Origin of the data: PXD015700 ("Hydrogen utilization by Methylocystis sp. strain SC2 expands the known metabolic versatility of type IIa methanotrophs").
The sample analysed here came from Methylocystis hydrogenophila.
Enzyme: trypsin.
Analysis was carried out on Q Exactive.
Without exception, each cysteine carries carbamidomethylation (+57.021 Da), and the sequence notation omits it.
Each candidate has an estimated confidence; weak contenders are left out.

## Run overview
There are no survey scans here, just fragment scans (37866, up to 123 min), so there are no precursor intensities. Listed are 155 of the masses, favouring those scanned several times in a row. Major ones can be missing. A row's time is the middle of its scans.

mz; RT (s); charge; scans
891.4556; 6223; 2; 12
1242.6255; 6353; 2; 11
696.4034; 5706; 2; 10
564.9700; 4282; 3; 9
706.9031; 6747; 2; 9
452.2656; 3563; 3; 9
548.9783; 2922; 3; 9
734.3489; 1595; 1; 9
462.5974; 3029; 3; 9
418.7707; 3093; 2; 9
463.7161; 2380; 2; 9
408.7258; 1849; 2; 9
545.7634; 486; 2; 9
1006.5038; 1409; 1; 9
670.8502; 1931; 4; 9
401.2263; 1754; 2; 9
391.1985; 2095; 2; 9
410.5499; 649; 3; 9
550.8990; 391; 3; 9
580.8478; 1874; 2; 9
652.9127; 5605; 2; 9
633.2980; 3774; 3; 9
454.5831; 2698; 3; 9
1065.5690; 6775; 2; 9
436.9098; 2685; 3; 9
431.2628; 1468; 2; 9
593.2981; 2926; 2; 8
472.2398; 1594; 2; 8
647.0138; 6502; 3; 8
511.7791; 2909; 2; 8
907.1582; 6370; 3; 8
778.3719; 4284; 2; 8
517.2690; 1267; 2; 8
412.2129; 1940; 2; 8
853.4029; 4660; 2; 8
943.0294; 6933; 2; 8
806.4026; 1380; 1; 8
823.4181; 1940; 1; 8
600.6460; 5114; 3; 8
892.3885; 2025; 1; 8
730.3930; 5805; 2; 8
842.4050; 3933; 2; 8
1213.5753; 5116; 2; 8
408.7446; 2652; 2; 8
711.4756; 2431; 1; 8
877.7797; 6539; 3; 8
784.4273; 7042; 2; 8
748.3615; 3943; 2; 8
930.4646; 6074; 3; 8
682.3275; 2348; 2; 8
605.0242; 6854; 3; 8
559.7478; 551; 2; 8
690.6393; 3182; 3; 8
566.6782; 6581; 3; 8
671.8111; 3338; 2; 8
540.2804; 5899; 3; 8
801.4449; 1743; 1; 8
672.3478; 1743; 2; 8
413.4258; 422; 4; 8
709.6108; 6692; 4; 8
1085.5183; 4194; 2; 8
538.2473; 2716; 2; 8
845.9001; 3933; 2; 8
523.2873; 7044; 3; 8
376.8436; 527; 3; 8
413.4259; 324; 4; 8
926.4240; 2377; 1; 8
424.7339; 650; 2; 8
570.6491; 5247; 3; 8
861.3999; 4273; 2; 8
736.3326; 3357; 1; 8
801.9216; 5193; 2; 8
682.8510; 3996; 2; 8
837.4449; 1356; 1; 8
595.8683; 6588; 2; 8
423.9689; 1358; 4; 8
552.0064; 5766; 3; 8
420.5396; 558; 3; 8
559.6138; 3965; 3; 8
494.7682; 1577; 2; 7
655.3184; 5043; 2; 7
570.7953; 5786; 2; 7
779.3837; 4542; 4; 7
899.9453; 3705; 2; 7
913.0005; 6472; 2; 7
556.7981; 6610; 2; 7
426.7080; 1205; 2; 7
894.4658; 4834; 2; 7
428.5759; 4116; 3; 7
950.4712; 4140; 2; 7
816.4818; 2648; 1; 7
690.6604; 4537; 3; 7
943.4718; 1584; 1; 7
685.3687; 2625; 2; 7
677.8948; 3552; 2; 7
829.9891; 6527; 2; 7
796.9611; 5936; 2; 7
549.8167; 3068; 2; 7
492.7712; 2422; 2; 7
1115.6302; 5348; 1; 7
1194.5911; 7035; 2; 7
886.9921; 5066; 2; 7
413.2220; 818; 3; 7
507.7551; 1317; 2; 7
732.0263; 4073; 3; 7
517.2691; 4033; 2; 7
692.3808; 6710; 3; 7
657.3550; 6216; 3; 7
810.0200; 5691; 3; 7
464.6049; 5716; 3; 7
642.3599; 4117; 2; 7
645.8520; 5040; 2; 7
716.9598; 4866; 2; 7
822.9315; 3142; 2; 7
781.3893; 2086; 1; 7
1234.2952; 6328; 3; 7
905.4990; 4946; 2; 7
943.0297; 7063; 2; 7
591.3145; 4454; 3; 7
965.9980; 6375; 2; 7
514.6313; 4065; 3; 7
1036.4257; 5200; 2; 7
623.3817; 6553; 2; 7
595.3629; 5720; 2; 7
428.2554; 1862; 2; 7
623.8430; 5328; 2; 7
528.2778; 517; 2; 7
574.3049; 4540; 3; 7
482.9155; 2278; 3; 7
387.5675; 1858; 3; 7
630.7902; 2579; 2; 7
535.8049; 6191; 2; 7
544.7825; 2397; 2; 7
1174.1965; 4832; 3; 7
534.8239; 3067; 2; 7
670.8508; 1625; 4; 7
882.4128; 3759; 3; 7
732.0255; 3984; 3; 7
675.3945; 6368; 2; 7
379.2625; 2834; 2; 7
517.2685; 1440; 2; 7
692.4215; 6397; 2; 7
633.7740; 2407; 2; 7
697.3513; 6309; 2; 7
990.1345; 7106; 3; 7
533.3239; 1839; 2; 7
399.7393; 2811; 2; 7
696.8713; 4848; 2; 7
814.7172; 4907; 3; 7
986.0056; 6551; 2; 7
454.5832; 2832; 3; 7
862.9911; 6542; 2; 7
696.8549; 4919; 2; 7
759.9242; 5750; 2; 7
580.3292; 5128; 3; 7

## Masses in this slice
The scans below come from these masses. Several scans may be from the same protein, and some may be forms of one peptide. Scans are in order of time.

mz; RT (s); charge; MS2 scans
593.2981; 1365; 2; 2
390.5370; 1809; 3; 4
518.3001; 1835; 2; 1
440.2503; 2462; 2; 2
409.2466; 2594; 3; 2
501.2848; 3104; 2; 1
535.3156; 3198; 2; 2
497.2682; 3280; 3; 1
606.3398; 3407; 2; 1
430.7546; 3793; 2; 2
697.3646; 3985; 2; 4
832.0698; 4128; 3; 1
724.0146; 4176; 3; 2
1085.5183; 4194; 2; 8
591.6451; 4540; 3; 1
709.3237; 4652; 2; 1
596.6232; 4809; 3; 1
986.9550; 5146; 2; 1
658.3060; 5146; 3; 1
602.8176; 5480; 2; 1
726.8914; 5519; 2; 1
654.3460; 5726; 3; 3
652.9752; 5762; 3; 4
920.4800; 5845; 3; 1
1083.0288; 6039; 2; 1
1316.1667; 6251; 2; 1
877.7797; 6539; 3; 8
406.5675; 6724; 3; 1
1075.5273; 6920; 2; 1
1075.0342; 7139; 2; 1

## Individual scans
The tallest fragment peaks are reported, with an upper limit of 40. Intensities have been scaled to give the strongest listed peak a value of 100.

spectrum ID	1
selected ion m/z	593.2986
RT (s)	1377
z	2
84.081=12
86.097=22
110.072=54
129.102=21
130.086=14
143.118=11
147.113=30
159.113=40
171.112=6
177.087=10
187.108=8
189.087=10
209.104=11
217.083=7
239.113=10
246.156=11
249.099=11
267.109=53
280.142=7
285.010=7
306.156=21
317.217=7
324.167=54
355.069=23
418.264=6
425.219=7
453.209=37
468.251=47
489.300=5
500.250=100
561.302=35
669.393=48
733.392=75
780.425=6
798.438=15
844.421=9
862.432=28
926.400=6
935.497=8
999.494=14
Peptide matches:
  SVHEPM[Oxidation]ATGLK [0.99]
From: ATP synthase subunit alpha (atpA, A0A3G8M7C4, Methylocystis rosea)
Assignments: 84.081 imm(K-NH3), 86.097 imm(L/I), 110.072 imm(H), 129.102 y(1)-H2O+, 130.086 y(1)-NH3+, 143.118 int(GL-CO), 147.113 y(1)+, 159.113 a(2)+, 171.112 int(GL), 187.108 b(2)+, 239.113 int(HE-CO), 249.099 int(HE-H2O), 267.109 int(HE), 306.156 b(3)-H2O+, 317.217 y(3)+, 324.167 b(3)+, 418.264 y(4)+, 453.209 b(4)+, 468.251 y(9)-CH4SO++, 489.300 y(5)+, 500.250 y(9)++, 561.302 prec-CH4SO++, 669.393 y(7)-CH4SO+, 733.392 y(7)+, 798.438 y(8)-CH4SO+, 844.421 y(8)-H2O+, 862.432 y(8)+, 926.400 b(9)+, 935.497 y(9)-CH4SO+, 999.494 y(9)+

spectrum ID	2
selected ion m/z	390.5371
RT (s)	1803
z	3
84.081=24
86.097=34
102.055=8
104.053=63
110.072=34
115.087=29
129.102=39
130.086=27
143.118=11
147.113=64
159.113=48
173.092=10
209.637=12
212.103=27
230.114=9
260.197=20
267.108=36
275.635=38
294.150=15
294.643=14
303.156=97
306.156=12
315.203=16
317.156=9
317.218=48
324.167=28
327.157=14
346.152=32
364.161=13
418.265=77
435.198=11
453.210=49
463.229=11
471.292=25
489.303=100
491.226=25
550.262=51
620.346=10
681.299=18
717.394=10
Relative to scan 1, this peptide measures about 15.99 Da lighter. Recurring here: scan 1's b(3)+, b(4)+, y(1)+, y(3)+, y(4)+ and y(5)+. Moved by the same mass: scan 1's y(7)+ to 717.394.
Peptide matches:
  SVHEPMATGLK [0.99]
From: ATP synthase subunit alpha (atpA, A0A3G8M7C4, Methylocystis rosea)
Assignments: 84.081 imm(K-NH3), 86.097 imm(L/I), 102.055 imm(E), 104.053 imm(M), 110.072 imm(H), 129.102 y(1)-H2O+, 130.086 y(1)-NH3+, 147.113 y(1)+, 159.113 y(3)++, 173.092 int(AT), 209.637 y(4)++, 212.103 int(ATG-H2O), 230.114 int(ATG), 260.197 y(2)+, 267.108 int(HE), 275.635 b(5)++, 306.156 b(3)-H2O+, 317.218 y(3)+, 324.167 b(3)+, 346.152 int(HEP-H2O), 364.161 int(HEP), 418.265 y(4)+, 435.198 b(4)-H2O+, 453.210 b(4)+, 463.229 int(VHEP), 471.292 y(5)-H2O+, 489.303 y(5)+, 550.262 b(5)+, 620.346 y(6)+, 681.299 b(6)+, 717.394 y(7)+

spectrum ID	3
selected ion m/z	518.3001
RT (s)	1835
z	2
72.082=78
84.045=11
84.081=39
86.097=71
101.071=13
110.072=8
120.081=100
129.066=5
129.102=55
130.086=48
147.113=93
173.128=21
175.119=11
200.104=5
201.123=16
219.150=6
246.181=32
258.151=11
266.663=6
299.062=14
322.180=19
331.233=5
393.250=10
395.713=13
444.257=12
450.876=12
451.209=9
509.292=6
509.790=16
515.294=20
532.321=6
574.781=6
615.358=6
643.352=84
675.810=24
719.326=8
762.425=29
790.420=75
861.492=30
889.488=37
Peptide matches:
  RSTVAQFVK [0.99]
From: ATP synthase subunit alpha (atpA, A0A3G8M7C4, Methylocystis rosea)
Assignments: 72.082 imm(V), 84.045 imm(Q-NH3), 84.081 imm(K-NH3), 101.071 imm(Q), 120.081 imm(F), 129.102 y(1)-H2O+, 130.086 y(1)-NH3+, 147.113 y(1)+, 173.128 int(TV-CO), 200.104 int(AQ), 201.123 int(TV), 246.181 y(2)+, 258.151 b(5)++, 322.180 b(6)++, 393.250 y(3)+, 395.713 b(7)++, 444.257 b(4)+, 509.292 prec-H2O++, 509.790 prec-NH3++, 515.294 b(5)+, 615.358 a(6)+, 643.352 b(6)+, 762.425 a(7)+, 790.420 b(7)+, 861.492 a(8)+, 889.488 b(8)+

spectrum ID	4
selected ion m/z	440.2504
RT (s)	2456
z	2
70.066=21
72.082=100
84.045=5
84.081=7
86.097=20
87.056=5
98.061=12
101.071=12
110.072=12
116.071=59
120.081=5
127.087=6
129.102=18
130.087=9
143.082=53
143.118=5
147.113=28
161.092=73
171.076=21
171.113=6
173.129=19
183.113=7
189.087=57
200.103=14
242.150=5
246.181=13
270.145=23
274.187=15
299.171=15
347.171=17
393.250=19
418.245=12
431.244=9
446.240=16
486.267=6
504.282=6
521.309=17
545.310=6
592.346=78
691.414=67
Against scan 3, this peptide measures about 156.10 Da lighter. Shared peaks include scan 3's y(1)+, y(2)+ and y(3)+.
Peptide matches:
  STVAQFVK [0.99]
From: ATP synthase subunit alpha (atpA, A0A3G8M7C4, Methylocystis rosea)
Assignments: 72.082 imm(V), 84.045 imm(Q-NH3), 84.081 imm(K-NH3), 101.071 imm(Q), 120.081 imm(F), 129.102 y(1)-H2O+, 130.087 y(1)-NH3+, 143.118 int(VA-CO), 147.113 y(1)+, 161.092 a(2)+, 171.076 b(2)-H2O+, 171.113 int(VA), 189.087 b(2)+, 200.103 int(AQ), 246.181 y(2)+, 270.145 b(3)-H2O+, 299.171 int(VAQ), 347.171 int(AQF), 393.250 y(3)+, 431.244 prec-H2O++, 446.240 int(VAQF), 504.282 y(4)-NH3+, 521.309 y(4)+, 592.346 y(5)+, 691.414 y(6)+

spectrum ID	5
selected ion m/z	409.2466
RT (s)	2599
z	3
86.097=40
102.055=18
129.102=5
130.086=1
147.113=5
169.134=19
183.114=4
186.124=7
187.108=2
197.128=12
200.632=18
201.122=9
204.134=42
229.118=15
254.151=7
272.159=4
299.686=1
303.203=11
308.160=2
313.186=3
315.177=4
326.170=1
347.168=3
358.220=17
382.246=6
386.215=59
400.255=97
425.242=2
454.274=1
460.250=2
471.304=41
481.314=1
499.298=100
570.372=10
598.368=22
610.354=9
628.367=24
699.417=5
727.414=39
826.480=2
Peptide matches:
  RTGAIVEVPVGK [0.99]
From: ATP synthase subunit alpha (atpA, A0A3G8M7C4, Methylocystis rosea)
Assignments: 86.097 imm(L/I), 102.055 imm(E), 129.102 y(1)-H2O+, 130.086 y(1)-NH3+, 147.113 y(1)+, 169.134 int(VP-CO), 186.124 y(2)-H2O+, 187.108 y(2)-NH3+, 197.128 int(VP), 200.632 y(4)++, 201.122 int(VE-CO), 204.134 y(2)+, 229.118 int(VE), 254.151 int(PVG), 299.686 b(6)++, 303.203 y(3)+, 308.160 int(EVP-H2O), 315.177 b(3)+, 326.170 int(EVP), 358.220 a(4)+, 382.246 y(4)-H2O+, 386.215 b(4)+, 400.255 y(4)+, 425.242 int(VEVP), 471.304 a(5)+, 499.298 b(5)+, 570.372 a(6)+, 598.368 b(6)+, 610.354 y(6)-H2O+, 628.367 y(6)+, 699.417 a(7)+, 727.414 b(7)+, 826.480 b(8)+

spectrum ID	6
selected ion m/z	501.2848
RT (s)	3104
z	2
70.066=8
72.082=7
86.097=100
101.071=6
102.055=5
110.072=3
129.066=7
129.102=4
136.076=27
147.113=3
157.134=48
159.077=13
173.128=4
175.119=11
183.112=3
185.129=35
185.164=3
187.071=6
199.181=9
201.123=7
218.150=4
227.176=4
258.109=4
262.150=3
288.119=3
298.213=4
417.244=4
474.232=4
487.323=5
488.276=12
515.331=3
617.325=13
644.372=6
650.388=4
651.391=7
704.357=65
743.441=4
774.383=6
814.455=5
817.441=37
Peptide matches:
  ALISEAIER [0.99]
From: Inorganic pyrophosphatase (ppa, A0A3G8MAR8, Methylocystis rosea)
Assignments: 86.097 imm(L/I), 102.055 imm(E), 157.134 a(2)+, 173.128 int(IS-CO), 175.119 y(1)+, 183.112 int(IS-H2O), 185.129 b(2)+, 199.181 int(LI-CO), 201.123 int(IS), 227.176 int(LI), 288.119 int(SEA), 298.213 b(3)+, 417.244 y(3)+, 617.325 y(5)+, 704.357 y(6)+, 817.441 y(7)+

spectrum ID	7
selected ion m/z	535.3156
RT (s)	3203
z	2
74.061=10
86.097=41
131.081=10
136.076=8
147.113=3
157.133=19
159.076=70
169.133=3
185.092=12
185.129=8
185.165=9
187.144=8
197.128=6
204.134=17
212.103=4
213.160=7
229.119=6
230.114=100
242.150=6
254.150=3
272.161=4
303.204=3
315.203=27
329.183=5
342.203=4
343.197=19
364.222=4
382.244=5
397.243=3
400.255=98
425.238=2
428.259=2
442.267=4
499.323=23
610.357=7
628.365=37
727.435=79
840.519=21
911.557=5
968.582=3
Relative to scan 5, the neutral mass is about 156.10 Da lighter. Shared peaks include scan 5's y(1)+, y(2)+, y(3)+, y(4)+ and y(6)+. Shifted by that mass: that scan's b(3)+ to 159.076 (b(2)+ here), b(4)+ to 230.114 (b(3)+ here), b(5)+ to 343.197 (b(4)+ here), b(6)+ to 442.267 (b(5)+ here).
Peptide matches:
  TGAIVEVPVGK [0.99]
From: ATP synthase subunit alpha (atpA, A0A3G8M7C4, Methylocystis rosea)
Assignments: 74.061 a(1)+, 86.097 imm(L/I), 131.081 a(2)+, 147.113 y(1)+, 157.133 int(AI-CO), 159.076 b(2)+, 169.133 int(VP-CO), 185.129 int(AI), 185.165 int(IV-CO), 197.128 int(VP), 204.134 y(2)+, 212.103 b(3)-H2O+, 213.160 int(IV), 229.119 int(VE), 230.114 b(3)+, 242.150 int(GAI), 254.150 int(PVG), 303.204 y(3)+, 315.203 a(4)+, 342.203 int(IVE), 343.197 b(4)+, 364.222 y(7)++, 382.244 y(4)-H2O+, 400.255 y(4)+, 425.238 int(VEVP), 442.267 b(5)+, 499.323 y(5)+, 610.357 y(6)-H2O+, 628.365 y(6)+, 727.435 y(7)+, 840.519 y(8)+, 911.557 y(9)+, 968.582 y(10)+

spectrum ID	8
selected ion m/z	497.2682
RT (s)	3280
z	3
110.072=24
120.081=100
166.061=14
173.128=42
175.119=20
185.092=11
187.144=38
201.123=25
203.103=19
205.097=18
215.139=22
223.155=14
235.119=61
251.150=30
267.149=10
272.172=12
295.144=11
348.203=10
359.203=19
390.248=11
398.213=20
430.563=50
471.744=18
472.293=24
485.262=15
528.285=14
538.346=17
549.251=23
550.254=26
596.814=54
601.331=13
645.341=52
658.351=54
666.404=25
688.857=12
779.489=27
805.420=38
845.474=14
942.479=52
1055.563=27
Peptide matches:
  LSPHLHFGELSPR [0.99]
From: Deoxyribodipyrimidine photo-lyase (F7D13_02120, A0ABX6EDE4, Methylocystis rosea)
Assignments: 110.072 imm(H), 120.081 imm(F), 173.128 a(2)+, 175.119 y(1)+, 185.092 int(SP), 201.123 b(2)+, 205.097 int(FG), 223.155 int(HL-CO), 235.119 int(PH), 251.150 int(HL), 272.172 y(2)+, 348.203 int(PHL), 359.203 y(3)+, 398.213 y(10)+++, 430.563 y(11)+++, 471.744 y(8)++, 485.262 int(PHLH), 528.285 y(9)++, 596.814 y(10)++, 601.331 y(5)+, 645.341 y(11)++, 658.351 y(6)+, 688.857 y(12)++, 805.420 y(7)+, 942.479 y(8)+, 1055.563 y(9)+

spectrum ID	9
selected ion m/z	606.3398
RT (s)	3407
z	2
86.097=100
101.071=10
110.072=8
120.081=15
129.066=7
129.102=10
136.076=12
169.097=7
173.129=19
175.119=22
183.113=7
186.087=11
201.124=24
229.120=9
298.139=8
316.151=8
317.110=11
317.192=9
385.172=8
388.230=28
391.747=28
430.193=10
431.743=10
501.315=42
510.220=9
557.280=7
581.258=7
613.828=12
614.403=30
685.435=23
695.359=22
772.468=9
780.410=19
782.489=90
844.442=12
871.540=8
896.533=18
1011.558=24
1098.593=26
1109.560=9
Peptide matches:
  ISDNPALLAAAR [0.99]
From: Deoxyribodipyrimidine photo-lyase (F7D13_02120, A0ABX6EDE4, Methylocystis rosea)
Assignments: 86.097 imm(L/I), 169.097 int(PA), 173.129 a(2)+, 175.119 y(1)+, 183.113 b(2)-H2O+, 201.124 b(2)+, 298.139 b(3)-H2O+, 316.151 b(3)+, 317.110 int(SDN), 317.192 y(3)+, 388.230 y(4)+, 391.747 y(8)++, 430.193 b(4)+, 501.315 y(5)+, 510.220 b(5)-NH3+, 581.258 b(6)-NH3+, 614.403 y(6)+, 685.435 y(7)+, 782.489 y(8)+, 896.533 y(9)+, 1011.558 y(10)+, 1098.593 y(11)+

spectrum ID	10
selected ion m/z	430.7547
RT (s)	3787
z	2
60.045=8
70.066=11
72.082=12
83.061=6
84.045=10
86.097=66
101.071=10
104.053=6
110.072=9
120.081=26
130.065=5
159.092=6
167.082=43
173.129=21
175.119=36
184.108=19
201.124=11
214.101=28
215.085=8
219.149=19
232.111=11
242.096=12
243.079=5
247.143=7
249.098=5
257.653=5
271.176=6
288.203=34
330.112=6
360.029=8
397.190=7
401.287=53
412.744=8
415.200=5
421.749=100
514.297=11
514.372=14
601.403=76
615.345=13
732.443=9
Peptide matches:
  QMSLLLR [0.99]
From: ATP synthase subunit alpha (atpA, A0A3G8M7C4, Methylocystis rosea)
Assignments: 60.045 imm(S), 84.045 imm(Q-NH3), 86.097 imm(L/I), 101.071 a(1)+, 104.053 imm(M), 173.129 int(SL-CO), 175.119 y(1)+, 201.124 int(SL), 232.111 a(2)+, 242.096 b(2)-H2O+, 243.079 b(2)-NH3+, 271.176 y(2)-NH3+, 288.203 y(2)+, 330.112 b(3)-NH3+, 401.287 y(3)+, 421.749 prec-H2O++, 514.372 y(4)+, 601.403 y(5)+, 732.443 y(6)+

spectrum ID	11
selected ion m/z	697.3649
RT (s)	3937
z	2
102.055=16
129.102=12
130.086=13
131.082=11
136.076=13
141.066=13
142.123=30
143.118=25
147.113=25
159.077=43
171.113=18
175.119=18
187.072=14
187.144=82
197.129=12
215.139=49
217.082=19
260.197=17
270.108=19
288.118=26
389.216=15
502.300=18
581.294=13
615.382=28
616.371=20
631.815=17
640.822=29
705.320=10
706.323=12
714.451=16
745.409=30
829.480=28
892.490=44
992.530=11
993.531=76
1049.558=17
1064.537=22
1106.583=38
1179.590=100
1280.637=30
Peptide matches:
  ITDATFEQEVLK [0.99]
From: Thioredoxin (trxA_1, A0A9W6GRQ8, Methylocystis echinoides)
Assignments: 102.055 imm(E), 129.102 y(1)-H2O+, 130.086 y(1)-NH3+, 147.113 y(1)+, 159.077 int(DA-CO), 187.072 int(DA), 187.144 a(2)+, 197.129 b(2)-H2O+, 215.139 b(2)+, 217.082 int(TD), 260.197 y(2)+, 270.108 int(TDA-H2O), 288.118 int(TDA), 581.294 y(10)-H2O++, 616.371 y(5)+, 631.815 y(11)-H2O++, 640.822 y(11)++, 745.409 y(6)+, 993.531 y(8)+, 1179.590 y(10)+, 1280.637 y(11)+

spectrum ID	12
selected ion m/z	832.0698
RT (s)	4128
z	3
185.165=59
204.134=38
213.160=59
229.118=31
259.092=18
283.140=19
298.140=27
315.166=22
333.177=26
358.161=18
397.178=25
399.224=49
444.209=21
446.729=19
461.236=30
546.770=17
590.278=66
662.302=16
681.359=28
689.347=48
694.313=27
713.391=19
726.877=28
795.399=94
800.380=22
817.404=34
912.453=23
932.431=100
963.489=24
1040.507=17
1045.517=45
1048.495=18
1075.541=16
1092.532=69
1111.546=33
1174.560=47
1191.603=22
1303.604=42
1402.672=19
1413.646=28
Peptide matches: unknown

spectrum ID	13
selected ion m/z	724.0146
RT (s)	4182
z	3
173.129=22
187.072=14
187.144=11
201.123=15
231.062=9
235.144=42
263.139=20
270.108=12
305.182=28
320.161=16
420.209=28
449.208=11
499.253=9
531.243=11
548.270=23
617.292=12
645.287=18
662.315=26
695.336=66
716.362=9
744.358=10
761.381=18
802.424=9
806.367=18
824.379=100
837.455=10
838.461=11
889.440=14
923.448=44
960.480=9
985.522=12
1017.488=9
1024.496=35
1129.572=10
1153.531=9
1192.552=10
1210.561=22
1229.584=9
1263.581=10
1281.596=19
Peptide matches:
  VYGLDNVQAGETVEFQDGTK [0.99]
From: ATP synthase subunit alpha (atpA, A0A3G8M7C4, Methylocystis rosea)
Assignments: 173.129 int(TV-CO), 187.072 int(GE), 201.123 int(TV), 235.144 a(2)+, 263.139 b(2)+, 305.182 y(3)+, 320.161 b(3)+, 420.209 y(4)+, 531.243 y(5)-NH3+, 548.270 b(5)+, 645.287 b(6)-NH3+, 662.315 b(6)+, 695.336 y(6)+, 744.358 b(7)-NH3+, 761.381 b(7)+, 806.367 y(7)-H2O+, 824.379 y(7)+, 889.440 b(8)+, 923.448 y(8)+, 960.480 b(9)+, 1024.496 y(9)+, 1153.531 y(10)+, 1192.552 y(11)-H2O+, 1210.561 y(11)+, 1229.584 b(12)-H2O+, 1263.581 y(12)-H2O+, 1281.596 y(12)+

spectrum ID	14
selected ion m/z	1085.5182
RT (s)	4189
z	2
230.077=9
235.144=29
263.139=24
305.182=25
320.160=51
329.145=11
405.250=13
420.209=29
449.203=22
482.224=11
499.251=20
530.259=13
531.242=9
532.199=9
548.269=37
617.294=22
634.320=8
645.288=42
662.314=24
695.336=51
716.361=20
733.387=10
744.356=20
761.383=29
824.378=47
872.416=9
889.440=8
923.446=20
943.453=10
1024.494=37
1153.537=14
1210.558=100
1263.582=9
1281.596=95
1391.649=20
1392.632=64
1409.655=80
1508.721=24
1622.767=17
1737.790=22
Same neutral mass as scan 13, at another charge and at about the same time. Shared peaks include that scan's y(4)+, y(6)+, y(7)+, y(8)+, y(9)+, y(10)+, y(11)+ and y(12)+.
Peptide matches:
  VYGLDNVQAGETVEFQDGTK [0.99]
From: ATP synthase subunit alpha (atpA, A0A3G8M7C4, Methylocystis rosea)
Assignments: 230.077 int(DN), 235.144 a(2)+, 263.139 b(2)+, 305.182 y(3)+, 320.160 b(3)+, 329.145 int(DNV), 420.209 y(4)+, 449.203 int(YGLD), 530.259 b(5)-H2O+, 531.242 y(5)-NH3+, 548.269 b(5)+, 634.320 a(6)+, 645.288 b(6)-NH3+, 662.314 b(6)+, 695.336 y(6)+, 733.387 a(7)+, 744.356 b(7)-NH3+, 761.383 b(7)+, 824.378 y(7)+, 872.416 b(8)-NH3+, 889.440 b(8)+, 923.446 y(8)+, 943.453 b(9)-NH3+, 1024.494 y(9)+, 1153.537 y(10)+, 1210.558 y(11)+, 1263.582 y(12)-H2O+, 1281.596 y(12)+, 1391.649 y(13)-H2O+, 1392.632 y(13)-NH3+, 1409.655 y(13)+, 1508.721 y(14)+, 1622.767 b(15)+, 1737.790 y(16)+

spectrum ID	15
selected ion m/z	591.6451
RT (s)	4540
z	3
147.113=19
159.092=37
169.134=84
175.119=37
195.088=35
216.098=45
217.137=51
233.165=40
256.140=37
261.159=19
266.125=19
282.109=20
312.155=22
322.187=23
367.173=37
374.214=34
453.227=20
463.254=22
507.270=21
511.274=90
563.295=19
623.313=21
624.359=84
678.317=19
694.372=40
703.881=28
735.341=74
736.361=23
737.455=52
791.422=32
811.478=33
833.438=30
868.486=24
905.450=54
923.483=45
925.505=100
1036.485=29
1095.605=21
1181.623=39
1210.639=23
Peptide matches:
  HGATPVDGLGMLLHQAR [0.99]
From: Shikimate dehydrogenase (NADP(+)) (aroE, A0A3G8M9K3, Methylocystis rosea)
Assignments: 175.119 y(1)+, 195.088 b(2)+, 256.140 y(4)++, 266.125 b(3)+, 312.155 int(PVD), 367.173 b(4)+, 374.214 y(3)+, 453.227 b(10)++, 463.254 y(8)++, 511.274 y(4)+, 563.295 b(6)+, 624.359 y(5)+, 678.317 b(7)+, 703.881 y(13)++, 735.341 b(8)+, 868.486 y(7)+, 905.450 b(10)+, 925.505 y(8)+, 1036.485 b(11)+, 1095.605 y(10)+, 1210.639 y(11)+

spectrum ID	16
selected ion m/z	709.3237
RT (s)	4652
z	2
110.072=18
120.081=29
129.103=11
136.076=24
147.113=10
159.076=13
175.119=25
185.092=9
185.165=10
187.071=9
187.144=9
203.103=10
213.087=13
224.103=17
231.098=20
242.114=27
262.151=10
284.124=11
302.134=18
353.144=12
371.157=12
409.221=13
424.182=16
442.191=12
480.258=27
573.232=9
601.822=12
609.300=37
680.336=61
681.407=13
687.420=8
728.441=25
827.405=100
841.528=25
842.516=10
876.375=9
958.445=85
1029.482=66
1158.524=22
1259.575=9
Peptide matches:
  GTTEAMFAEAFSR [0.99]
From: TIGR04222 domain-containing membrane protein (F7D13_15100, A0ABX6EKG5, Methylocystis rosea)
Assignments: 120.081 imm(F), 159.076 b(2)+, 175.119 y(1)+, 185.092 int(TT-H2O), 203.103 int(TT), 213.087 int(TE-H2O), 231.098 int(TE), 242.114 b(3)-H2O+, 262.151 y(2)+, 284.124 int(TEA-H2O), 302.134 int(TEA), 371.157 b(4)-H2O+, 409.221 y(3)+, 442.191 b(5)-H2O+, 480.258 y(4)+, 573.232 b(6)-H2O+, 609.300 y(5)+, 680.336 y(6)+, 827.405 y(7)+, 958.445 y(8)+, 1029.482 y(9)+, 1158.524 y(10)+, 1259.575 y(11)+

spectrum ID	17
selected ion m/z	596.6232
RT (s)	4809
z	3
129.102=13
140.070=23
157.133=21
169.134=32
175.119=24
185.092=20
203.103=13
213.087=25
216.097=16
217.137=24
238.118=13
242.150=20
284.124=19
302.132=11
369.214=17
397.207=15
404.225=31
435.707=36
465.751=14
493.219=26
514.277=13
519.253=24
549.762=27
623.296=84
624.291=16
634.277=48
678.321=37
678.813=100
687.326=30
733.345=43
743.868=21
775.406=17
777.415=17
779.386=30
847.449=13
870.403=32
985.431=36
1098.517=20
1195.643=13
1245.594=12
Peptide matches:
  ETALQFLDHVDDSAAR [0.99]
From: Shikimate dehydrogenase (NADP(+)) (aroE, A0A3G8M9K3, Methylocystis rosea)
Assignments: 175.119 y(1)+, 203.103 a(2)+, 213.087 b(2)-H2O+, 242.150 int(LQ), 284.124 b(3)-H2O+, 302.132 b(3)+, 397.207 b(4)-H2O+, 404.225 y(4)+, 435.707 y(8)++, 493.219 y(9)++, 519.253 y(5)+, 549.762 y(10)++, 623.296 y(11)++, 634.277 y(6)+, 678.321 y(12)-H2O++, 678.813 y(12)-NH3++, 687.326 y(12)++, 733.345 y(7)+, 743.868 y(13)++, 779.386 y(14)++, 870.403 y(8)+, 985.431 y(9)+, 1098.517 y(10)+, 1245.594 y(11)+

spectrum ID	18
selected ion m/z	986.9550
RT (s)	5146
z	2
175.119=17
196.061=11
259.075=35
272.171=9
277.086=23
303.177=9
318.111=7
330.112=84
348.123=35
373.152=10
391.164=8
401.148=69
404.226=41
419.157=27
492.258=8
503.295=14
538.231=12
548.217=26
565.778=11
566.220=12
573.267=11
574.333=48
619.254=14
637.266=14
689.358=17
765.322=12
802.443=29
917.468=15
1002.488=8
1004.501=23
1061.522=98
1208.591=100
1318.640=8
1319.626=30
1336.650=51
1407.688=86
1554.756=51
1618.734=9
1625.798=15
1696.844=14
Peptide matches:
  EM[Oxidation]AAFAQFGSDLDAVTQR [0.99]
From: ATP synthase subunit alpha (atpA, A0A3G8M7C4, Methylocystis rosea)
Assignments: 175.119 y(1)+, 259.075 b(2)-H2O+, 277.086 b(2)+, 303.177 y(2)+, 330.112 b(3)-H2O+, 348.123 b(3)+, 391.164 a(4)+, 401.148 b(4)-H2O+, 404.226 y(3)+, 419.157 b(4)+, 503.295 y(4)+, 548.217 b(5)-H2O+, 573.267 b(6)-CH4SO+, 574.333 y(5)+, 619.254 b(6)-H2O+, 637.266 b(6)+, 689.358 y(6)+, 765.322 b(7)+, 802.443 y(7)+, 917.468 y(8)+, 1004.501 y(9)+, 1061.522 y(10)+, 1208.591 y(11)+, 1318.640 y(12)-H2O+, 1319.626 y(12)-NH3+, 1336.650 y(12)+, 1407.688 y(13)+, 1554.756 y(14)+, 1625.798 y(15)+, 1696.844 y(16)+

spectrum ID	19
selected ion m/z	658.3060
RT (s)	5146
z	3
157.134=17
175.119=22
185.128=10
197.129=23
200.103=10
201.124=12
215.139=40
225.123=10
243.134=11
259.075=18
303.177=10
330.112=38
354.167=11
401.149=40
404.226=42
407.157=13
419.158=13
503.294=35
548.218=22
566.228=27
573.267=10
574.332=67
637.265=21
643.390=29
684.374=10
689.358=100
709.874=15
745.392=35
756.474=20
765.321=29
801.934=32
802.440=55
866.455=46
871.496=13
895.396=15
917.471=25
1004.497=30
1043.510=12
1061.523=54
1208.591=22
The same neutral mass as scan 18, in a different charge state and at about the same time. The peaks in common include scan 18's y(4)+, y(5)+, y(6)+, y(7)+, y(8)+, y(9)+, y(10)+ and y(11)+.
Peptide matches:
  EM[Oxidation]AAFAQFGSDLDAVTQR [0.99]
From: ATP synthase subunit alpha (atpA, A0A3G8M7C4, Methylocystis rosea)
Assignments: 175.119 y(1)+, 200.103 int(AQ), 201.124 int(VT), 259.075 b(2)-H2O+, 303.177 y(2)+, 330.112 b(3)-H2O+, 401.149 b(4)-H2O+, 404.226 y(3)+, 407.157 int(FGSD), 419.158 b(4)+, 503.294 y(4)+, 548.218 b(5)-H2O+, 566.228 b(5)+, 573.267 b(6)-CH4SO+, 574.332 y(5)+, 637.265 b(6)+, 689.358 y(6)+, 765.321 b(7)+, 802.440 y(7)+, 917.471 y(8)+, 1004.497 y(9)+, 1043.510 y(10)-H2O+, 1061.523 y(10)+, 1208.591 y(11)+

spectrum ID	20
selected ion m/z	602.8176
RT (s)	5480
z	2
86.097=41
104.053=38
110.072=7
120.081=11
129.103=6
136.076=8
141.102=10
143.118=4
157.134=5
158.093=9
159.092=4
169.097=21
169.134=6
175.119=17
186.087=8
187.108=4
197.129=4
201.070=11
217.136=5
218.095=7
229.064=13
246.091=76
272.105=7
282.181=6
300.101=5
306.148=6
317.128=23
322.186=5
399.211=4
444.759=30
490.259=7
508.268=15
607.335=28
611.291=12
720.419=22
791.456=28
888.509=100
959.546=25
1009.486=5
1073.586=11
Peptide matches:
  MNAPAIVWFR [0.99]
From: Deoxyribodipyrimidine photo-lyase (F7D13_02120, A0ABX6EDE4, Methylocystis rosea)
Assignments: 86.097 imm(L/I), 104.053 imm(M), 120.081 imm(F), 141.102 int(AP-CO), 158.093 y(1)-NH3+, 159.092 imm(W), 169.097 int(AP), 175.119 y(1)+, 186.087 int(NA), 218.095 a(2)+, 229.064 b(2)-NH3+, 246.091 b(2)+, 282.181 int(PAI), 300.101 b(3)-NH3+, 317.128 b(3)+, 322.186 y(2)+, 444.759 y(7)++, 490.259 y(3)-H2O+, 508.268 y(3)+, 607.335 y(4)+, 720.419 y(5)+, 791.456 y(6)+, 888.509 y(7)+, 959.546 y(8)+, 1073.586 y(9)+

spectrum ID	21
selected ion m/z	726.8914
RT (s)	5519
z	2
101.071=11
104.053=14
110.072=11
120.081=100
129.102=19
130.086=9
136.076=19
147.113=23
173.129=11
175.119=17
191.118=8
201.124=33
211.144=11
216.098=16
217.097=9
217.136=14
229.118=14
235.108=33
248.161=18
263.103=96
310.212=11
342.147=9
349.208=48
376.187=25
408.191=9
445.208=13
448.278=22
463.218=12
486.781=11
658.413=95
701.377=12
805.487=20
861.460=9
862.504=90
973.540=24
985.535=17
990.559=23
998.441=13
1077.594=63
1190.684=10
Peptide matches:
  FDLSQGFPLVTTK [0.99]
From: Thymidylate synthase (thyA, A0ABX6EDI5, Methylocystis rosea)
Assignments: 101.071 imm(Q), 120.081 imm(F), 129.102 y(1)-H2O+, 130.086 y(1)-NH3+, 147.113 y(1)+, 173.129 int(LS-CO), 201.124 int(LS), 211.144 int(PL), 216.098 int(SQ), 229.118 int(DL), 235.108 a(2)+, 248.161 y(2)+, 263.103 b(2)+, 310.212 int(PLV), 349.208 y(3)+, 376.187 b(3)+, 445.208 b(4)-H2O+, 448.278 y(4)+, 463.218 b(4)+, 486.781 y(9)-H2O++, 658.413 y(6)+, 805.487 y(7)+, 862.504 y(8)+, 973.540 y(9)-NH3+, 990.559 y(9)+, 1077.594 y(10)+, 1190.684 y(11)+

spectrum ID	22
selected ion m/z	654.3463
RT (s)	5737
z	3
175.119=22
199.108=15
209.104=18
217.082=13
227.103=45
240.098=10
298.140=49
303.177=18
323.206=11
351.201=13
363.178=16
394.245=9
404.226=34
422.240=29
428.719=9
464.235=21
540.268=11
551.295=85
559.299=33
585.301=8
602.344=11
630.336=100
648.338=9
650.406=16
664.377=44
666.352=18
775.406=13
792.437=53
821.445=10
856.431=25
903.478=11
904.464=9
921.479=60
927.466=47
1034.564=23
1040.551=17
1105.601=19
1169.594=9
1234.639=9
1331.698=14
Peptide matches: not identified

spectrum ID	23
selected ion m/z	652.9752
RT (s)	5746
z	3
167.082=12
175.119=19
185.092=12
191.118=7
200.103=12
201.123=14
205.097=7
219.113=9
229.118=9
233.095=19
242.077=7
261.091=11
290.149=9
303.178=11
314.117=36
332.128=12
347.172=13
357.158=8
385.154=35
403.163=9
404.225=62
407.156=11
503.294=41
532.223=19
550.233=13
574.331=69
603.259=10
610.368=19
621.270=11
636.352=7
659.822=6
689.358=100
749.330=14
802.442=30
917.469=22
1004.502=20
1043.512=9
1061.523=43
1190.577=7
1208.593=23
Compared with scan 18, this peptide measures about 15.99 Da lighter. Shared peaks include scan 18's y(4)+, y(5)+, y(6)+, y(7)+, y(8)+, y(9)+, y(10)+ and y(11)+. Shifted by that mass: that scan's b(2)+ to 261.091, b(3)+ to 332.128, b(4)+ to 403.163, b(6)+ to 621.270, b(7)+ to 749.330.
Peptide matches:
  EMAAFAQFGSDLDAVTQR [0.99]
From: ATP synthase subunit alpha (atpA, A0A3G8M7C4, Methylocystis rosea)
Assignments: 175.119 y(1)+, 191.118 int(AF-CO), 200.103 int(AQ), 201.123 int(VT), 205.097 int(FG), 219.113 int(AF), 229.118 int(DL), 233.095 a(2)+, 261.091 b(2)+, 290.149 int(AAF), 303.178 y(2)+, 314.117 b(3)-H2O+, 332.128 b(3)+, 347.172 int(FAQ), 385.154 b(4)-H2O+, 403.163 b(4)+, 404.225 y(3)+, 407.156 int(FGSD), 503.294 y(4)+, 532.223 b(5)-H2O+, 550.233 b(5)+, 574.331 y(5)+, 603.259 b(6)-H2O+, 621.270 b(6)+, 659.822 y(12)-H2O++, 689.358 y(6)+, 749.330 b(7)+, 802.442 y(7)+, 917.469 y(8)+, 1004.502 y(9)+, 1043.512 y(10)-H2O+, 1061.523 y(10)+, 1190.577 y(11)-H2O+, 1208.593 y(11)+

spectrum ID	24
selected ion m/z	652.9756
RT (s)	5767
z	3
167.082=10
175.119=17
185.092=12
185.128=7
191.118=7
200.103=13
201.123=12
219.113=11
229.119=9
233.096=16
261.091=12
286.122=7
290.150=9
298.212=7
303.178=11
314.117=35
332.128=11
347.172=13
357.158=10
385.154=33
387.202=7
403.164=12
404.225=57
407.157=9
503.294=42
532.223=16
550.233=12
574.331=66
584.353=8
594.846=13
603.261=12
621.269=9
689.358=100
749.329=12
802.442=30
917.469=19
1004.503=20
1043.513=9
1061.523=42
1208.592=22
The same precursor as scan 23 and at about the same time. The peaks in common include scan 23's y(4)+, y(5)+, y(6)+, y(7)+, y(8)+, y(9)+, y(10)+ and y(11)+.
Peptide matches:
  EMAAFAQFGSDLDAVTQR [0.99]
From: ATP synthase subunit alpha (atpA, A0A3G8M7C4, Methylocystis rosea)
Assignments: 175.119 y(1)+, 191.118 int(AF-CO), 200.103 int(AQ), 201.123 int(VT), 219.113 int(AF), 229.119 int(DL), 233.096 a(2)+, 261.091 b(2)+, 290.150 int(AAF), 303.178 y(2)+, 314.117 b(3)-H2O+, 332.128 b(3)+, 347.172 int(FAQ), 385.154 b(4)-H2O+, 387.202 y(3)-NH3+, 403.164 b(4)+, 404.225 y(3)+, 407.157 int(FGSD), 503.294 y(4)+, 532.223 b(5)-H2O+, 550.233 b(5)+, 574.331 y(5)+, 603.261 b(6)-H2O+, 621.269 b(6)+, 689.358 y(6)+, 749.329 b(7)+, 802.442 y(7)+, 917.469 y(8)+, 1004.503 y(9)+, 1043.513 y(10)-H2O+, 1061.523 y(10)+, 1208.592 y(11)+

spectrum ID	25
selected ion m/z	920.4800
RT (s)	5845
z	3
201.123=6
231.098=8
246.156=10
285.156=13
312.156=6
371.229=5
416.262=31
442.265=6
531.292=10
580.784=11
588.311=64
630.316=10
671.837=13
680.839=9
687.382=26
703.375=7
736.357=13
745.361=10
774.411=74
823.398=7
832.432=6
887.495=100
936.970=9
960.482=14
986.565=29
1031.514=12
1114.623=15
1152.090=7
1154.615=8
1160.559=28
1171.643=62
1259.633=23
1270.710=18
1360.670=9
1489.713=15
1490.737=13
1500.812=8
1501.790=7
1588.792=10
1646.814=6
Peptide matches:
  KEIANFGAEAEVTEVGQVLSVGDGIAR [0.99]
From: ATP synthase subunit alpha (atpA, A0A3G8M7C4, Methylocystis rosea)
Assignments: 201.123 int(VT), 231.098 int(TE), 246.156 y(2)+, 285.156 int(VGQ), 371.229 b(3)+, 416.262 y(4)+, 442.265 b(4)+, 531.292 y(5)+, 580.784 b(11)++, 588.311 y(6)+, 630.316 b(12)++, 671.837 b(13)-H2O++, 680.839 b(13)++, 687.382 y(7)+, 703.375 b(6)+, 736.357 b(14)-H2O++, 745.361 b(14)++, 774.411 y(8)+, 823.398 b(16)++, 887.495 y(9)+, 936.970 b(18)++, 960.482 b(9)+, 986.565 y(10)+, 1031.514 b(10)+, 1114.623 y(11)+, 1154.615 y(12)-NH3+, 1160.559 b(11)+, 1171.643 y(12)+, 1259.633 b(12)+, 1270.710 y(13)+, 1360.670 b(13)+, 1489.713 b(14)+, 1500.812 y(15)+, 1588.792 b(15)+

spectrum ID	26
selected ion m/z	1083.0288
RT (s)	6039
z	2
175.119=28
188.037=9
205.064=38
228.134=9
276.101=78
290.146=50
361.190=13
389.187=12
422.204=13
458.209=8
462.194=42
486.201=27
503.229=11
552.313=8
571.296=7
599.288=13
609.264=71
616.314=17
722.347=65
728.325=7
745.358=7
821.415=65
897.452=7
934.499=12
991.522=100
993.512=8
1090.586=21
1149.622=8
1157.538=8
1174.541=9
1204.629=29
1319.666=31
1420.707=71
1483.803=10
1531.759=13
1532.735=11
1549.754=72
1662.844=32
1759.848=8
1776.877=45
Peptide matches:
  GM[Oxidation]ALNLETDNVGIVIFGDDR [0.99]
From: ATP synthase subunit alpha (atpA, A0A3G8M7C4, Methylocystis rosea)
Assignments: 175.119 y(1)+, 205.064 b(2)+, 228.134 int(LN), 276.101 b(3)+, 290.146 y(2)+, 361.190 a(4)+, 389.187 b(4)+, 462.194 y(4)+, 486.201 b(5)-NH3+, 503.229 b(5)+, 552.313 b(6)-CH4SO+, 599.288 b(6)-NH3+, 609.264 y(5)+, 616.314 b(6)+, 722.347 y(6)+, 728.325 b(7)-NH3+, 745.358 b(7)+, 821.415 y(7)+, 934.499 y(8)+, 991.522 y(9)+, 1090.586 y(10)+, 1174.541 b(11)+, 1204.629 y(11)+, 1319.666 y(12)+, 1420.707 y(13)+, 1532.735 y(14)-NH3+, 1549.754 y(14)+, 1662.844 y(15)+, 1759.848 y(16)-NH3+, 1776.877 y(16)+

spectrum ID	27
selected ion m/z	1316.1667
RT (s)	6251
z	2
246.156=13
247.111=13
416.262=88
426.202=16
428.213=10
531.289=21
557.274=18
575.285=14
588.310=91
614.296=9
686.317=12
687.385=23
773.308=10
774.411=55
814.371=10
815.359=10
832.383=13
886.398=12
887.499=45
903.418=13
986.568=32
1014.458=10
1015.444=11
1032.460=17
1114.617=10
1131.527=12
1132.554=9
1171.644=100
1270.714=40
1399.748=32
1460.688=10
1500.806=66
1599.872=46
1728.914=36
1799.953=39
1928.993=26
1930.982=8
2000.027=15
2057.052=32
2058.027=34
Compared with scan 25, this peptide measures about 128.10 Da lighter. Recurring here: scan 25's y(7)+, y(8)+, y(9)+, y(10)+, y(11)+, y(12)+, y(13)+ and y(15)+. Moved by the same mass: scan 25's b(6)+ to 575.285 (b(5)+ here), b(9)+ to 832.383 (b(8)+ here), b(10)+ to 903.418 (b(9)+ here), b(11)+ to 1032.460 (b(10)+ here), b(12)+ to 1131.527 (b(11)+ here).
Peptide matches:
  EIANFGAEAEVTEVGQVLSVGDGIAR [0.99]
From: ATP synthase subunit alpha (atpA, A0A3G8M7C4, Methylocystis rosea)
Assignments: 246.156 y(2)+, 416.262 y(4)+, 428.213 b(4)+, 531.289 y(5)+, 557.274 b(5)-H2O+, 575.285 b(5)+, 588.310 y(6)+, 614.296 b(6)-H2O+, 686.317 b(7)-NH3+, 687.385 y(7)+, 774.411 y(8)+, 814.371 b(8)-H2O+, 815.359 b(8)-NH3+, 832.383 b(8)+, 886.398 b(9)-NH3+, 887.499 y(9)+, 903.418 b(9)+, 986.568 y(10)+, 1014.458 b(10)-H2O+, 1015.444 b(10)-NH3+, 1032.460 b(10)+, 1114.617 y(11)+, 1131.527 b(11)+, 1171.644 y(12)+, 1270.714 y(13)+, 1399.748 y(14)+, 1460.688 b(14)+, 1500.806 y(15)+, 1599.872 y(16)+, 1728.914 y(17)+, 1799.953 y(18)+, 1928.993 y(19)+, 2000.027 y(20)+, 2057.052 y(21)+

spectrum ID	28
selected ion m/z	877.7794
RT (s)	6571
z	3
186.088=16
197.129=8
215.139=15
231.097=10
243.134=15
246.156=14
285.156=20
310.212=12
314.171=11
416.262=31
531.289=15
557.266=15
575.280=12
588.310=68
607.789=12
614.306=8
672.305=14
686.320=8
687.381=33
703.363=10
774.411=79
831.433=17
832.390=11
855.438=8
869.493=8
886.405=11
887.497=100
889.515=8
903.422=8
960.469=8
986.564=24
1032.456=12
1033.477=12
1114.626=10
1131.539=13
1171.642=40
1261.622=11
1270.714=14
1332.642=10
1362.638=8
The same neutral mass as scan 27, in a different charge state, but 5 min later. Shared peaks include scan 27's y(6)+, y(7)+, y(8)+, y(9)+, y(10)+, y(11)+, y(12)+ and y(13)+.
Peptide matches:
  EIANFGAEAEVTEVGQVLSVGDGIAR [0.99]
From: ATP synthase subunit alpha (atpA, A0A3G8M7C4, Methylocystis rosea)
Assignments: 186.088 int(AN), 215.139 a(2)+, 231.097 int(TE), 243.134 b(2)+, 246.156 y(2)+, 285.156 int(VGQ), 314.171 b(3)+, 416.262 y(4)+, 531.289 y(5)+, 557.266 b(5)-H2O+, 575.280 b(5)+, 588.310 y(6)+, 686.320 b(7)-NH3+, 687.381 y(7)+, 774.411 y(8)+, 832.390 b(8)+, 869.493 y(9)-H2O+, 886.405 b(9)-NH3+, 887.497 y(9)+, 903.422 b(9)+, 986.564 y(10)+, 1032.456 b(10)+, 1114.626 y(11)+, 1131.539 b(11)+, 1171.642 y(12)+, 1270.714 y(13)+

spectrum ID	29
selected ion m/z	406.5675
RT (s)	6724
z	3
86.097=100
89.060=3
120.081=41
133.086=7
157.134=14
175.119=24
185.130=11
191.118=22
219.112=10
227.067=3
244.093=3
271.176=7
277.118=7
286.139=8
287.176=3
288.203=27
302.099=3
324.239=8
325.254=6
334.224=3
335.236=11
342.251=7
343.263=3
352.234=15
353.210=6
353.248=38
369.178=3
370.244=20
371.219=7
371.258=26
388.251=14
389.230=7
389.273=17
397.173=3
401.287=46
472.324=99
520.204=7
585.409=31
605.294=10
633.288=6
Peptide matches:
  AFEDGLLALLR [0.99]
From: ATP synthase subunit alpha (atpA, A0A3G8M7C4, Methylocystis rosea)
Assignments: 86.097 imm(L/I), 120.081 imm(F), 157.134 int(LA-CO), 175.119 y(1)+, 185.130 int(LA), 191.118 a(2)+, 219.112 b(2)+, 271.176 y(2)-NH3+, 277.118 int(FE), 286.139 int(DGL), 288.203 y(2)+, 302.099 int(EDG), 401.287 y(3)+, 472.324 y(4)+, 520.204 b(5)+, 585.409 y(5)+, 605.294 a(6)+, 633.288 b(6)+

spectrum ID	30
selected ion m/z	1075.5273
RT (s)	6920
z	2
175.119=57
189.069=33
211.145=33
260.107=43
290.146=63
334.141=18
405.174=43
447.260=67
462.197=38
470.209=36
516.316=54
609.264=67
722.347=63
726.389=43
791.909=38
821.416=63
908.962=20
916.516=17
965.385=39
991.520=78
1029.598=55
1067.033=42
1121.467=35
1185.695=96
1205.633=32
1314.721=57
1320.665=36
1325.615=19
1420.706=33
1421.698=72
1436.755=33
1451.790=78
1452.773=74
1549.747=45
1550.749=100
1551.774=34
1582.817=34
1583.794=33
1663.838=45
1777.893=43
Against scan 26, this peptide measures about 15.00 Da lighter. The peaks in common include that scan's y(1)+, y(2)+, y(4)+, y(5)+, y(6)+, y(7)+ and y(9)+.
Peptide matches:
  GMALNLETDN[Deamidated]VGIVIFGDDR [0.95]
From: ATP synthase subunit alpha (atpA, A0A3G8M7C4, Methylocystis rosea)
Assignments: 175.119 y(1)+, 189.069 b(2)+, 260.107 b(3)+, 290.146 y(2)+, 405.174 y(3)+, 462.197 y(4)+, 470.209 b(5)-NH3+, 609.264 y(5)+, 722.347 y(6)+, 821.416 y(7)+, 991.520 y(9)+, 1205.633 y(11)+, 1320.665 y(12)+, 1421.698 y(13)+, 1550.749 y(14)+, 1663.838 y(15)+

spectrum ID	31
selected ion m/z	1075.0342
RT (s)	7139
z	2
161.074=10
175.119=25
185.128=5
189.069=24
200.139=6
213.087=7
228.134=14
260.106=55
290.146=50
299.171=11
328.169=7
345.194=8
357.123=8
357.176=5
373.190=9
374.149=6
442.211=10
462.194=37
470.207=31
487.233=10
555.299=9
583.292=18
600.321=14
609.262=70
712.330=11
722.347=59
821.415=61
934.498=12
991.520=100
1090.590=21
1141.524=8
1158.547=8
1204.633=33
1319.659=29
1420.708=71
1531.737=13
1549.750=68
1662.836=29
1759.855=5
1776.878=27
Relative to scan 30, this peptide measures about 0.99 Da lighter. The peaks in common include scan 30's b(3)+, y(1)+, y(2)+, y(4)+, y(5)+, y(6)+, y(7)+ and y(9)+. Shifted by that mass: that scan's y(11)+ to 1204.633, y(12)+ to 1319.659, y(13)+ to 1420.708, y(14)+ to 1549.750, y(15)+ to 1662.836.
Peptide matches:
  GMALNLETDNVGIVIFGDDR [0.99]
From: ATP synthase subunit alpha (atpA, A0A3G8M7C4, Methylocystis rosea)
Assignments: 161.074 a(2)+, 175.119 y(1)+, 185.128 int(AL), 189.069 b(2)+, 200.139 int(LN-CO), 228.134 int(LN), 260.106 b(3)+, 290.146 y(2)+, 299.171 int(ALN), 345.194 a(4)+, 357.176 int(NLE), 373.190 b(4)+, 462.194 y(4)+, 470.207 b(5)-NH3+, 487.233 b(5)+, 583.292 b(6)-NH3+, 600.321 b(6)+, 609.262 y(5)+, 712.330 b(7)-NH3+, 722.347 y(6)+, 821.415 y(7)+, 934.498 y(8)+, 991.520 y(9)+, 1090.590 y(10)+, 1141.524 b(11)-NH3+, 1158.547 b(11)+, 1204.633 y(11)+, 1319.659 y(12)+, 1420.708 y(13)+, 1531.737 y(14)-H2O+, 1549.750 y(14)+, 1662.836 y(15)+, 1759.855 y(16)-NH3+, 1776.878 y(16)+

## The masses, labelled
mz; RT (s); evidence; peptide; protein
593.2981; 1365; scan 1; SVHEPM[Oxidation]ATGLK; atpA
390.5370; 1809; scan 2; SVHEPMATGLK; atpA
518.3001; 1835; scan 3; RSTVAQFVK; atpA
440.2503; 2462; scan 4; STVAQFVK; atpA
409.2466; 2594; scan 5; RTGAIVEVPVGK; atpA
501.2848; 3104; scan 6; ALISEAIER; ppa
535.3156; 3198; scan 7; TGAIVEVPVGK; atpA
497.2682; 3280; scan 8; LSPHLHFGELSPR; Deoxyribodipyrimidine photo-lyase (A0ABX6EDE4)
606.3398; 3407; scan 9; ISDNPALLAAAR; Deoxyribodipyrimidine photo-lyase (A0ABX6EDE4)
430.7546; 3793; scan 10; QMSLLLR; atpA
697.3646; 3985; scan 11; ITDATFEQEVLK; Thioredoxin (A0A9W6GRQ8)
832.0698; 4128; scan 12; unknown; -
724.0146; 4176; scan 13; VYGLDNVQAGETVEFQDGTK; atpA
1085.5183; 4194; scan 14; VYGLDNVQAGETVEFQDGTK; atpA
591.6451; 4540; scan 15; HGATPVDGLGMLLHQAR; aroE
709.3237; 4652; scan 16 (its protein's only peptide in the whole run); GTTEAMFAEAFSR; TIGR04222 domain-containing membrane protein (A0ABX6EKG5) (rests on one peptide)
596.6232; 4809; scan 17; ETALQFLDHVDDSAAR; aroE
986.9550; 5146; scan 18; EM[Oxidation]AAFAQFGSDLDAVTQR; atpA
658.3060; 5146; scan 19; EM[Oxidation]AAFAQFGSDLDAVTQR; atpA
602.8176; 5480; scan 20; MNAPAIVWFR; Deoxyribodipyrimidine photo-lyase (A0ABX6EDE4)
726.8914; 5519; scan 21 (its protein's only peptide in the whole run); FDLSQGFPLVTTK; thyA (rests on one peptide)
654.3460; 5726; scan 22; unknown; -
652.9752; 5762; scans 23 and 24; EMAAFAQFGSDLDAVTQR; atpA
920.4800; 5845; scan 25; KEIANFGAEAEVTEVGQVLSVGDGIAR; atpA
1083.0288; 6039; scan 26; GM[Oxidation]ALNLETDNVGIVIFGDDR; atpA
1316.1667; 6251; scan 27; EIANFGAEAEVTEVGQVLSVGDGIAR; atpA
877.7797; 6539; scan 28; EIANFGAEAEVTEVGQVLSVGDGIAR; atpA
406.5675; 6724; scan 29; AFEDGLLALLR; atpA
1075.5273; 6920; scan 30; GMALNLETDN[Deamidated]VGIVIFGDDR; atpA
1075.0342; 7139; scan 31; GMALNLETDNVGIVIFGDDR; atpA

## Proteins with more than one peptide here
- Scans 1, 2, 3, 4, 5, 7, 10, 13, 14, 18, 19, 23, 24, 25, 26, 27, 28, 29, 30 and 31: 12 peptides of ATP synthase subunit alpha (atpA, A0A3G8M7C4, Methylocystis rosea). These scans cover residues 14-80, 90-101, 141-151, 210-218, 280-286, 399-416 and 463-473 of its 509 residues.
- Scans 8, 9 and 20: 3 peptides of Deoxyribodipyrimidine photo-lyase (F7D13_02120, A0ABX6EDE4, Methylocystis rosea). These scans cover residues 1-10, 15-26 and 241-253 of its 480 residues.
- Scans 15 and 17: 2 peptides of Shikimate dehydrogenase (NADP(+)) (aroE, A0A3G8M9K3, Methylocystis rosea). These scans cover residues 72-87 and 239-255 of its 280 residues.